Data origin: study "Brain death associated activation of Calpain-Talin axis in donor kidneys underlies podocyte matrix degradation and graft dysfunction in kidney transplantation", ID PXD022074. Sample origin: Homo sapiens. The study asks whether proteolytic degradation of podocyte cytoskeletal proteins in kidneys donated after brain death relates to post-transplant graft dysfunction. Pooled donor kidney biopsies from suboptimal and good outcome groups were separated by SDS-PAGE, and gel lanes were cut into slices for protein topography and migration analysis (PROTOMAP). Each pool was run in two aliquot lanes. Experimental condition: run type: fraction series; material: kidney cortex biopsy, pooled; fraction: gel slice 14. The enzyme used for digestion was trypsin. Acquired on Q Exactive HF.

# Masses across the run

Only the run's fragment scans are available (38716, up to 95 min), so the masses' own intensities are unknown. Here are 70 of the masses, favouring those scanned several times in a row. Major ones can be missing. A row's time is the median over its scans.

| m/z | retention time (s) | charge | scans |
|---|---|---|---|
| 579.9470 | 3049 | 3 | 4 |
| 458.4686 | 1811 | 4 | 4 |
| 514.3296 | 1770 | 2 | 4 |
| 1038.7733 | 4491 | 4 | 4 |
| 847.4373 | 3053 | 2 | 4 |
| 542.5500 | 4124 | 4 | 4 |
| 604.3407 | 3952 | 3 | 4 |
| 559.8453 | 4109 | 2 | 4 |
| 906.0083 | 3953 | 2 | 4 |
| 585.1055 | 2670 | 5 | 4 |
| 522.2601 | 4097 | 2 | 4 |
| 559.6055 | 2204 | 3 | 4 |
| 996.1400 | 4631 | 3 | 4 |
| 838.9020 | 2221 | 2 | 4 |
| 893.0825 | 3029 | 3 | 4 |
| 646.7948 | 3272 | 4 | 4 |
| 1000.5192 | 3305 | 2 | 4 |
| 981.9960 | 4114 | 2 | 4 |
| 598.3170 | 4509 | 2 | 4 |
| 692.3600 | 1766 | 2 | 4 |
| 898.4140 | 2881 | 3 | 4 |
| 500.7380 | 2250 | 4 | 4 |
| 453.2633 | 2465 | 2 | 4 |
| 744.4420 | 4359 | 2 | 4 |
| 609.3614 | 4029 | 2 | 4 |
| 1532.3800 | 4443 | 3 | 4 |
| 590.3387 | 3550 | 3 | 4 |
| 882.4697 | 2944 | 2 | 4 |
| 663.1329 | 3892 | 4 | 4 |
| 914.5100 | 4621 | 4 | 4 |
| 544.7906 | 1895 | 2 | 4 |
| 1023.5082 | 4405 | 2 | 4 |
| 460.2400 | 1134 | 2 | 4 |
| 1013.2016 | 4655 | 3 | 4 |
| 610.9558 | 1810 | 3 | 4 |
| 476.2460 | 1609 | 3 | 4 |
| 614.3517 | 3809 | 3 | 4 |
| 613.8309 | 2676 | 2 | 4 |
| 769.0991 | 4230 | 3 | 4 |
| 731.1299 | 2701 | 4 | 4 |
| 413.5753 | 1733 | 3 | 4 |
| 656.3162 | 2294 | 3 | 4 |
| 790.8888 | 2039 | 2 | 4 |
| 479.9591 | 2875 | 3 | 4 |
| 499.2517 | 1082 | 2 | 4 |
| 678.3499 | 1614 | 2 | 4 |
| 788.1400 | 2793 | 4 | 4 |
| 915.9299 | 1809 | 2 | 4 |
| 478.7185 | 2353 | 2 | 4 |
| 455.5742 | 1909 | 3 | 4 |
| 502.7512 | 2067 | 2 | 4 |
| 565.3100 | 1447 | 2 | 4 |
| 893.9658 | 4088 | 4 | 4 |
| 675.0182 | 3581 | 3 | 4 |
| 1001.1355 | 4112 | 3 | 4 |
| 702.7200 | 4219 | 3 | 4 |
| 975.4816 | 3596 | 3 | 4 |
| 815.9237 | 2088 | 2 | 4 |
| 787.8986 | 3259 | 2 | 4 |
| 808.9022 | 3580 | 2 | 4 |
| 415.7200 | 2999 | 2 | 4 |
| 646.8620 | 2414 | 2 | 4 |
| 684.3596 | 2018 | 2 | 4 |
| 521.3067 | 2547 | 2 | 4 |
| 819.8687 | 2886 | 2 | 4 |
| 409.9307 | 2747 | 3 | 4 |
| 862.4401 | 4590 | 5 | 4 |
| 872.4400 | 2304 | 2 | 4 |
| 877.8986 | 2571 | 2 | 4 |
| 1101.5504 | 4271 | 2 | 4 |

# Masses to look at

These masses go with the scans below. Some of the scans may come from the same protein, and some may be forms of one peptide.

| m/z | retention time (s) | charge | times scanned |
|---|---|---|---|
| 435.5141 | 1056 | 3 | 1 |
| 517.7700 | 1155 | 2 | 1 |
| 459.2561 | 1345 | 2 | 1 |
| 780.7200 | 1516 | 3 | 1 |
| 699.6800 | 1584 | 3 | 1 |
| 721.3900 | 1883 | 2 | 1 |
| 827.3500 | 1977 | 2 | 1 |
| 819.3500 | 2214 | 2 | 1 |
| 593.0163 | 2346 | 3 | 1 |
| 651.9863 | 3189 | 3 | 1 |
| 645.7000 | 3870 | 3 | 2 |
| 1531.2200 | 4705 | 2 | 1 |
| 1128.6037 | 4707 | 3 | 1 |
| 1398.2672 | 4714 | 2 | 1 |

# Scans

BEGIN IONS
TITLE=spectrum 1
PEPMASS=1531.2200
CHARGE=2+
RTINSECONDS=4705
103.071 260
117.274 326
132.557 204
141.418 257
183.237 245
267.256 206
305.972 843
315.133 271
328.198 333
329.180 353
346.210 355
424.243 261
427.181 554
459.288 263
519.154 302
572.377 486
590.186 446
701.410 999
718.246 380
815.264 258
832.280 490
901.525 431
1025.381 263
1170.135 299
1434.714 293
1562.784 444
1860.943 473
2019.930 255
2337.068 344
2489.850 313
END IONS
Top candidate: C[Carbamidomethyl]DQDAQNPLSAGLQGAC[Carbamidomethyl]LMETVELLQAK via the M+1 peak
Chance of being right: 85%
Not ruled out: none
Labelled peaks: 328.198: y3-H2O | 329.180: y3-NH3 | 346.210: y3 | 459.288: y4 | 519.154: b4 | 572.377: y5 | 590.186: b5 | 701.410: y6 | 718.246: b6 | 815.264: b7-NH3 | 832.280: b7 | 901.525: y8 | 1025.381: b9-NH3 | 1434.714: y12 | 1562.784: y14 | 1860.943: y17

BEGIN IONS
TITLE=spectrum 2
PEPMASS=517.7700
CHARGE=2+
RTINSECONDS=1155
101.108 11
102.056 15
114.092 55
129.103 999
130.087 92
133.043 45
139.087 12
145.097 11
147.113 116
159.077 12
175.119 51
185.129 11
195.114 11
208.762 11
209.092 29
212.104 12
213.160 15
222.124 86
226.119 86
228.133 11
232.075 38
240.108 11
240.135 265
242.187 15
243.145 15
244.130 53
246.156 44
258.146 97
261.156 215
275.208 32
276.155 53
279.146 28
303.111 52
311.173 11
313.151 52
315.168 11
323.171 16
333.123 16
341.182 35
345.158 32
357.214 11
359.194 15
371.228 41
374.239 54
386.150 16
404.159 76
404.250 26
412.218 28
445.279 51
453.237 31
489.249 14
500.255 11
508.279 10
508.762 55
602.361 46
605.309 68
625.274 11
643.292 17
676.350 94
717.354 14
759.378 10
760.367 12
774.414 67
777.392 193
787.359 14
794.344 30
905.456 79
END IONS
Top candidate: EKTAC[Carbamidomethyl]AINK
Chance of being right: 99%
Not ruled out: none
Labelled peaks: 101.108: imm. K | 102.056: a1 | 129.103: y1-H2O | 130.087: y1-NH3 | 133.043: imm. C(cam) | 147.113: y1 | 240.135: b2-H2O | 243.145: y2-H2O | 244.130: y2-NH3 | 258.146: b2 | 261.156: y2 | 303.111: AC[Carbamidomethyl]A internal | 333.123: TAC[Carbamidomethyl] internal | 341.182: b3-H2O | 345.158: C[Carbamidomethyl]AI internal | 357.214: y3-NH3 | 359.194: b3 | 374.239: y3 | 404.159: TAC[Carbamidomethyl]A internal | 412.218: b4-H2O | 445.279: y4 | 508.762: precursor-H2O++ | 605.309: y5 | 643.292: b6-H2O | 676.350: y6 | 759.378: y7-H2O | 760.367: y7-NH3 | 777.392: y7

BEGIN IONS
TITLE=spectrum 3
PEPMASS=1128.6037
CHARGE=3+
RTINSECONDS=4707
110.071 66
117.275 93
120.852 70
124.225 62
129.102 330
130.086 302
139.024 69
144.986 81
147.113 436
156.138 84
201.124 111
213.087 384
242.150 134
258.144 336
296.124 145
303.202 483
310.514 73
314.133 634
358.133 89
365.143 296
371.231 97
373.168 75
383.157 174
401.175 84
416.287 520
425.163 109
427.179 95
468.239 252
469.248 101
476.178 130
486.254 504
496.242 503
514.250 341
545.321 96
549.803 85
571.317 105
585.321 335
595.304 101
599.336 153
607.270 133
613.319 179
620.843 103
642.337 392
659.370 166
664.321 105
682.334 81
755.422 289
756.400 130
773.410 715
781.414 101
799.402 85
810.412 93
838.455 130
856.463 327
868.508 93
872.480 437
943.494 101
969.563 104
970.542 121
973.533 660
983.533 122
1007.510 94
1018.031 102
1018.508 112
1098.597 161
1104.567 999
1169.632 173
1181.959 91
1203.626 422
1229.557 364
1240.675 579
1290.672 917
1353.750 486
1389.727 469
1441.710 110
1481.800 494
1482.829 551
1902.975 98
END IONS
Top candidate: SGIIDLKELEAAIQPDTSLVSVMTVNNEIGVK
Chance of being right: 99%
Not ruled out: none
Labelled peaks: 129.102: y1-H2O | 130.086: y1-NH3 | 147.113: y1 | 201.124: SL internal | 213.087: PD internal | 242.150: IQ internal | 258.144: b3 | 296.124: PDT-H2O internal | 303.202: y3 | 314.133: PDT internal | 358.133: NNE internal | 371.231: b4 | 416.287: y4 | 468.239: b5-H2O | 486.254: b5 | 514.250: PDTSL internal | 545.321: y5 | 549.803: b10++ | 585.321: b11++ | 599.336: b6 | 613.319: PDTSLV internal | 620.843: b12++ | 642.337: y6-NH3 | 659.370: y6 | 756.400: y7-NH3 | 773.410: y7 | 781.414: b15-NH3++ | 838.455: b8-H2O | 856.463: b8 | 872.480: y8 | 943.494: y18-NH3++ | 969.563: b9 | 973.533: y9 | 1007.510: y19-NH3++ | 1098.597: b10 | 1104.567: y10 | 1169.632: b11 | 1203.626: y11 | 1240.675: b12 | 1290.672: y12 | 1353.750: b13 | 1389.727: y13 | 1481.800: b14 | 1902.975: y18

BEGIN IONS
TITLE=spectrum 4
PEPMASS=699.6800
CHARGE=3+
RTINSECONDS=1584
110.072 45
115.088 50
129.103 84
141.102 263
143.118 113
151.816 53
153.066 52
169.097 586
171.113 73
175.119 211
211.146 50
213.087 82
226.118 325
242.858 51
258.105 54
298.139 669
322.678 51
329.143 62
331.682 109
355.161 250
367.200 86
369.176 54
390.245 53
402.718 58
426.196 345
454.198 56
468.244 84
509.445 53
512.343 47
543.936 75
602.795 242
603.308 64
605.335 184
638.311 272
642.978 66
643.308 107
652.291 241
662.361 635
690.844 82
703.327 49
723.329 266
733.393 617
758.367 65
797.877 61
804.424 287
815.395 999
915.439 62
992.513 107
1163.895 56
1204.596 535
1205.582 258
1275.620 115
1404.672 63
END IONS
Top candidate: VAPAEPQEAPDSTAAGGSASKR
Chance of being right: 99%
Not ruled out: none
Labelled peaks: 141.102: AP-CO internal | 143.118: a2 | 169.097: AP internal | 171.113: b2 | 175.119: y1 | 213.087: PD internal | 226.118: PQ internal | 298.139: PAE internal | 322.678: y7-H2O++ | 329.143: QEA internal | 331.682: y7++ | 355.161: EPQ internal | 367.200: y8++ | 369.176: APAE internal | 390.245: y3 | 402.718: y9++ | 426.196: AEPQ internal | 468.244: b5 | 602.795: y13++ | 605.335: y6 | 638.311: y14++ | 642.978: y20+++ | 643.308: y20+++ isotope | 652.291: PAEPQE internal | 662.361: y7 | 733.393: y8 | 804.424: y9 | 815.395: y17++ | 915.439: y19++ | 992.513: y11 | 1204.596: y13 | 1275.620: y14 | 1404.672: y15

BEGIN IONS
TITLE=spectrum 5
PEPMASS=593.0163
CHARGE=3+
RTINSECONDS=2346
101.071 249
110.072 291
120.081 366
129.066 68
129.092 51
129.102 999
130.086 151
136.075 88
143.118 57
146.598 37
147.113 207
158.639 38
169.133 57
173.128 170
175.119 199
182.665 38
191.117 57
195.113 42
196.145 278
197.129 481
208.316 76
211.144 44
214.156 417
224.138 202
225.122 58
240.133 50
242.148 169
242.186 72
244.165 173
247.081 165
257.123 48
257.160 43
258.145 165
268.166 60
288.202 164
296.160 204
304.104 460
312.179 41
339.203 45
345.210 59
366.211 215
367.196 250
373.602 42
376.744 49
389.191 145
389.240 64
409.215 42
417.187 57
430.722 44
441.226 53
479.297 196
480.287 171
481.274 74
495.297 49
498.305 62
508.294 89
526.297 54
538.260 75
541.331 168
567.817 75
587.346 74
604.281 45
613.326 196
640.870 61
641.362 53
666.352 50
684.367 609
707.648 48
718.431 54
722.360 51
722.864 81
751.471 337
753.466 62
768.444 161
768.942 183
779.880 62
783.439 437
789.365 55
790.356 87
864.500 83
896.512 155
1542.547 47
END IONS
Top candidate: QLAALKQQLVASHLEK
Chance of being right: 99%
Not ruled out: none
Labelled peaks: 101.071: a1 | 110.072: imm. H | 129.102: y1-H2O | 130.086: y1-NH3 | 147.113: y1 | 214.156: a2 | 224.138: b2-H2O | 225.122: b2-NH3 | 242.148: b2 | 242.186: LK internal | 257.123: QQ internal | 257.160: KQ internal | 258.145: y2-H2O | 296.160: b3-NH3 | 366.211: b4-H2O | 367.196: b4-NH3 | 389.240: y3 | 479.297: b5-H2O | 480.287: b5-NH3 | 498.305: LKQQ internal | 508.294: y4-H2O | 526.297: y4 | 567.817: y10-H2O++ | 587.346: precursor-NH3+++ | 613.326: y5 | 640.870: y11++ | 666.352: y6-H2O | 684.367: y6 | 753.466: b7 | 768.444: y14++ | 768.942: y14++ isotope | 783.439: y7 | 864.500: b8-NH3 | 896.512: y8

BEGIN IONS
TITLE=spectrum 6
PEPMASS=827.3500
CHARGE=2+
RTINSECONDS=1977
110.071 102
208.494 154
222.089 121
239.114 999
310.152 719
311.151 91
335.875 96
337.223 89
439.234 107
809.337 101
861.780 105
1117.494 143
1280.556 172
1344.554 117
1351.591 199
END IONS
Top candidate: THAYGWESEAAM[Oxidation]ER
Chance of being right: 60%
Not ruled out: none
Labelled peaks: 110.071: imm. H | 239.114: b2 | 310.152: b3 | 809.337: y7 | 1117.494: y10-CH4SO | 1280.556: y11-CH4SO | 1344.554: y11 | 1351.591: y12-CH4SO

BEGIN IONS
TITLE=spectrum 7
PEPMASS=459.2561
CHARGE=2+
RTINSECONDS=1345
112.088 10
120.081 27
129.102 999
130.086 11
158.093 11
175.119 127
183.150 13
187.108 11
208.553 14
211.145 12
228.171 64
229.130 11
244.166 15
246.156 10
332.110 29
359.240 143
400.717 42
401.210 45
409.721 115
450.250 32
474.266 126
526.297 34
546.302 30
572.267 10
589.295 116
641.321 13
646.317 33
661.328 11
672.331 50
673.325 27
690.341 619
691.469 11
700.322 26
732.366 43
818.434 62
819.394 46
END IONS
Top candidate: VKTDDIAR
Chance of being right: 99%
Not ruled out: none
Labelled peaks: 112.088: imm. R-NH3 | 158.093: y1-NH3 | 175.119: y1 | 211.145: b2-NH3 | 228.171: b2 | 229.130: y2-NH3 | 246.156: y2 | 332.110: TDD internal | 359.240: y3 | 400.717: y7-H2O++ | 401.210: y7-NH3++ | 409.721: y7++ | 450.250: precursor-H2O++ | 474.266: y4 | 572.267: y5-NH3 | 589.295: y5 | 672.331: y6-H2O | 690.341: y6 | 818.434: y7
Likely also present: VSADNTVGR, 2+, precursor 459.74. Ions: 187.108: b2 | 546.302: y5 | 661.328: y6 | 732.366: y7 | 819.394: y8

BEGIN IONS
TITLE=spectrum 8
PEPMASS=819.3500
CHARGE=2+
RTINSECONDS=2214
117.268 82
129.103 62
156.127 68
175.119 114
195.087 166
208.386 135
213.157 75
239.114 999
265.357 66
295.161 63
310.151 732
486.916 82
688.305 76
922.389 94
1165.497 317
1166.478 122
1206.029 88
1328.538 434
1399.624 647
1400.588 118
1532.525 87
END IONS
Top candidate: THAYGWESEAAMER
Chance of being right: 90%
Not ruled out: none
Labelled peaks: 175.119: y1 | 239.114: b2 | 310.151: b3 | 688.305: y6-H2O | 922.389: y8 | 1165.497: y10 | 1328.538: y11

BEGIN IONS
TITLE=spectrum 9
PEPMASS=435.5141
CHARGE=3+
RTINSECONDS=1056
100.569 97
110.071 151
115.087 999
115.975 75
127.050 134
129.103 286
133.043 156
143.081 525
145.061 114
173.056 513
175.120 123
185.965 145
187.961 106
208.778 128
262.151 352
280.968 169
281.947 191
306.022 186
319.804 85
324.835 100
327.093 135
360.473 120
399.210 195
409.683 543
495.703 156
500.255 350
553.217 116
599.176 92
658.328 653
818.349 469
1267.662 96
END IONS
Top candidate: AAGDGDC[Carbamidomethyl]GTTHSR
Chance of being right: 99%
Not ruled out: none
Labelled peaks: 110.071: imm. H | 115.087: a2 | 133.043: imm. C(cam) | 143.081: b2 | 145.061: GD-CO internal | 173.056: GD internal | 175.120: y1 | 262.151: y2 | 399.210: y3 | 409.683: y7++ | 495.703: y9++ | 500.255: y4 | 553.217: y10++ | 658.328: y6 | 818.349: y7

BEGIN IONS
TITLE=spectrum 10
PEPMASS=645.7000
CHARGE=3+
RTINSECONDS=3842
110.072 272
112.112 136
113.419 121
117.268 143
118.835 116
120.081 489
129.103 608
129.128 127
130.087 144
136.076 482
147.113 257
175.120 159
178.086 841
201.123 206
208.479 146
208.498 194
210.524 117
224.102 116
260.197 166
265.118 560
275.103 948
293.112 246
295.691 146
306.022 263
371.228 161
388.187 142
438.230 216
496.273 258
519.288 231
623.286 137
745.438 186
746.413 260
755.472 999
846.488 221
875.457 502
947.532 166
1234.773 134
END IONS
Top candidate: [Delta:H(2)C(2)]-LLHEVQELTTEVEKIK
Chance of being right: 70%
Not ruled out: none
Labelled peaks: 110.072: imm. H | 112.112: a1 | 129.103: y1-H2O | 130.087: y1-NH3 | 147.113: y1 | 260.197: y2 | 371.228: EKI internal | 438.230: b7++ | 519.288: b4 | 745.438: y6 | 746.413: b6 | 846.488: y7 | 875.457: b7 | 947.532: y8

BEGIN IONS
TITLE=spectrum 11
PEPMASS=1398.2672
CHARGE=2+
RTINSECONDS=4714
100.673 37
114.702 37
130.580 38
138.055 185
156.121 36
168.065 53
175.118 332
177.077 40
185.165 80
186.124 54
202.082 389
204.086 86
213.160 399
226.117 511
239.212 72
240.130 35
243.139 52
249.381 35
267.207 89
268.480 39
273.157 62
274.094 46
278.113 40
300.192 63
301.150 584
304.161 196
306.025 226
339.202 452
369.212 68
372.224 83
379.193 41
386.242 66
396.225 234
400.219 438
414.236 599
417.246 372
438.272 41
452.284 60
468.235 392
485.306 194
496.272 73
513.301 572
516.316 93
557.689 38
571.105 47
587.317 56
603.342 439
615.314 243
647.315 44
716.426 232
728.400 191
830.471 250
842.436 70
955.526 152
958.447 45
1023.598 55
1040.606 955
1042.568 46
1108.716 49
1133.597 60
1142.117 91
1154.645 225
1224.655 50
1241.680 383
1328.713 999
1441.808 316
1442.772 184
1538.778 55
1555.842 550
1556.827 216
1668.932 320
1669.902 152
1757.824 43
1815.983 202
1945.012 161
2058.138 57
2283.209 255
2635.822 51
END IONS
Top candidate: IVSNVPQLEFLNLSSNPLNLSVLER
Chance of being right: 99%
Not ruled out: none
Labelled peaks: 175.118: y1 | 185.165: a2 | 202.082: SN internal | 213.160: b2 | 226.117: PQ internal | 300.192: b3 | 301.150: VSN internal | 304.161: y2 | 339.202: PQL internal | 386.242: a4 | 396.225: b4-H2O | 400.219: y3-NH3 | 414.236: b4 | 417.246: y3 | 438.272: VPQL internal | 485.306: a5 | 496.272: b5-NH3 | 513.301: b5 | 516.316: y4 | 603.342: y5 | 615.314: PQLEF internal | 716.426: y6 | 728.400: PQLEFL internal | 830.471: y7 | 1023.598: y9-NH3 | 1040.606: y9 | 1133.597: y20-NH3++ | 1142.117: y20++ | 1154.645: y10 | 1224.655: y11-NH3 | 1241.680: y11 | 1328.713: y12 | 1441.808: y13 | 1555.842: y14 | 1668.932: y15 | 1815.983: y16 | 1945.012: y17 | 2058.138: y18 | 2283.209: y20

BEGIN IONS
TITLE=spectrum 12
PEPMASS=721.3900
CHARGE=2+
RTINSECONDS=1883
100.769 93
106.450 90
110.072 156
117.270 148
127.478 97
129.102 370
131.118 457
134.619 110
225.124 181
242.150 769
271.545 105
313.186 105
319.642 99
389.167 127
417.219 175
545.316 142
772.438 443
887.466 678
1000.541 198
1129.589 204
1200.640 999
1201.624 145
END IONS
Top candidate: LQAEIDNIKNQR
Chance of being right: 99%
Not ruled out: none
Labelled peaks: 225.124: b2-NH3 | 242.150: b2 | 313.186: b3 | 417.219: y3 | 545.316: y4 | 772.438: y6 | 887.466: y7 | 1000.541: y8 | 1129.589: y9 | 1200.640: y10

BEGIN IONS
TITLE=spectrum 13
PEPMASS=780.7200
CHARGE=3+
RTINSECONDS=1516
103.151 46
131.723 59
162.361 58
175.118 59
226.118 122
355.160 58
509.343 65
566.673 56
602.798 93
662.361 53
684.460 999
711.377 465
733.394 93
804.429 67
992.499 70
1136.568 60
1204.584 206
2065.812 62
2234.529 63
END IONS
Against scan 4, the neutral mass is about 243.12 Da heavier. Recurring here: scan 4's y1, y7, y8, y9, y11, y13 and y13++. Moved by the same mass: that scan's b5 to 711.377 (b7 here).
Top candidate: SRVAPAEPQEAPDSTAAGGSASKR
Chance of being right: 90%
Not ruled out: none
Labelled peaks: 175.118: y1 | 226.118: PQ internal | 355.160: EPQ internal | 602.798: y13++ | 662.361: y7 | 711.377: b7 | 733.394: y8 | 804.429: y9 | 992.499: y11 | 1136.568: b11 | 1204.584: y13

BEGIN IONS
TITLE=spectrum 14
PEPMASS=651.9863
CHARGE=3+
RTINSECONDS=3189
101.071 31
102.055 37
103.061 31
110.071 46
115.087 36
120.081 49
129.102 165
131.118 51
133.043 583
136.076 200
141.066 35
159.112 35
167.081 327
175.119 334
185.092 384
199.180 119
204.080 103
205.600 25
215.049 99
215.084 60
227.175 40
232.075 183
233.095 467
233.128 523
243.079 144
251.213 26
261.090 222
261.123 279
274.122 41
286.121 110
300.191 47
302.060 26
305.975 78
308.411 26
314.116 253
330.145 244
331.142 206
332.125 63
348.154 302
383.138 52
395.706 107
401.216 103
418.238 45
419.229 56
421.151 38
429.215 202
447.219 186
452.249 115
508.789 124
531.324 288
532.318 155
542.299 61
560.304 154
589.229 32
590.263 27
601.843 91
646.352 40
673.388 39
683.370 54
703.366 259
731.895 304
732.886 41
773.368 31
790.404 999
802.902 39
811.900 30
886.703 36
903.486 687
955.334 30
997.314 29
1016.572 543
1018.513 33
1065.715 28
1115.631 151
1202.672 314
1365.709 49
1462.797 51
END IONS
Top candidate: EMAC[Carbamidomethyl]PYSVLISGDIKDR
Chance of being right: 99%
Not ruled out: none
Labelled peaks: 102.055: a1 | 133.043: imm. C(cam) | 136.076: imm. Y | 175.119: y1 | 199.180: LI-CO internal | 204.080: AC[Carbamidomethyl]-CO internal | 227.175: LI internal | 232.075: AC[Carbamidomethyl] internal | 233.095: a2 | 233.128: PY-CO internal | 243.079: b2-H2O | 261.090: b2 | 261.123: PY internal | 300.191: SVL internal | 314.116: b3-H2O | 330.145: PYS-H2O internal | 332.125: b3 | 348.154: PYS internal | 395.706: y7++ | 401.216: y3-NH3 | 418.238: y3 | 421.151: C[Carbamidomethyl]PY internal | 452.249: y8++ | 508.789: y9++ | 531.324: y4 | 560.304: PYSVL internal | 601.843: y11++ | 646.352: y5 | 673.388: PYSVLI internal | 683.370: y12++ | 703.366: y6 | 731.895: y13++ | 773.368: y7-NH3 | 790.404: y7 | 802.902: y14-H2O++ | 903.486: y8 | 1016.572: y9 | 1115.631: y10 | 1202.672: y11 | 1462.797: y13

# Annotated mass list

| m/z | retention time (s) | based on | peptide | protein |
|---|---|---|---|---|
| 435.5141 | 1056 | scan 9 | AAGDGDC[Carbamidomethyl]GTTHSR | TKFC |
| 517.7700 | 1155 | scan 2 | EKTAC[Carbamidomethyl]AINK | FAM98B (or a close relative) |
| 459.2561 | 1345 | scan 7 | VKTDDIAR | FAM98B |
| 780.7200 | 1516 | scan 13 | SRVAPAEPQEAPDSTAAGGSASKR | TKFC |
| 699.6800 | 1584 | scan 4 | VAPAEPQEAPDSTAAGGSASKR | TKFC |
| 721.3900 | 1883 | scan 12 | LQAEIDNIKNQR | KRT7 (or a close relative) |
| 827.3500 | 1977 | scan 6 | THAYGWESEAAM[Oxidation]ER (uncertain) | NFS1, if the peptide is right |
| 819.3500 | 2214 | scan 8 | THAYGWESEAAMER | NFS1 |
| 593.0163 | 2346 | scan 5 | QLAALKQQLVASHLEK | DCTN2 |
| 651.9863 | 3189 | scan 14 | EMAC[Carbamidomethyl]PYSVLISGDIKDR | FAM98B |
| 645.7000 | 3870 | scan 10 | [Delta:H(2)C(2)]-LLHEVQELTTEVEKIK (uncertain) | DCTN2, if the peptide is right |
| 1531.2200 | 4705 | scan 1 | C[Carbamidomethyl]DQDAQNPLSAGLQGAC[Carbamidomethyl]LMETVELLQAK via the M+1 peak | DCTN2 |
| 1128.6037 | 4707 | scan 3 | SGIIDLKELEAAIQPDTSLVSVMTVNNEIGVK | NFS1 |
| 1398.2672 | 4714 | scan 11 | IVSNVPQLEFLNLSSNPLNLSVLER | TBCEL |

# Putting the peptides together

- Scans 1 and 5: 2 peptides of Dynactin subunit 2 (DCTN2, Q13561). These scans cover residues 141-156 and 240-267 of its 401 residues. Scan 10 may belong here too.
- Scans 2, 7 and 14: 3 peptides of Protein FAM98B (FAM98B, Q52LJ0). These scans cover residues 90-106, 244-251 and 291-299 of its 433 residues. 1 of the peptides could also come from a close relative.
- Scans 3 and 8: 2 peptides of Cysteine desulfurase (NFS1, Q9Y697). These scans cover residues 92-105 and 181-212 of its 457 residues. Scan 6 may belong here too.
- Scans 4, 9 and 13: 3 peptides of Triokinase/FMN cyclase (TKFC, Q3LXA3). These scans cover residues 350-373 and 398-410 of its 575 residues.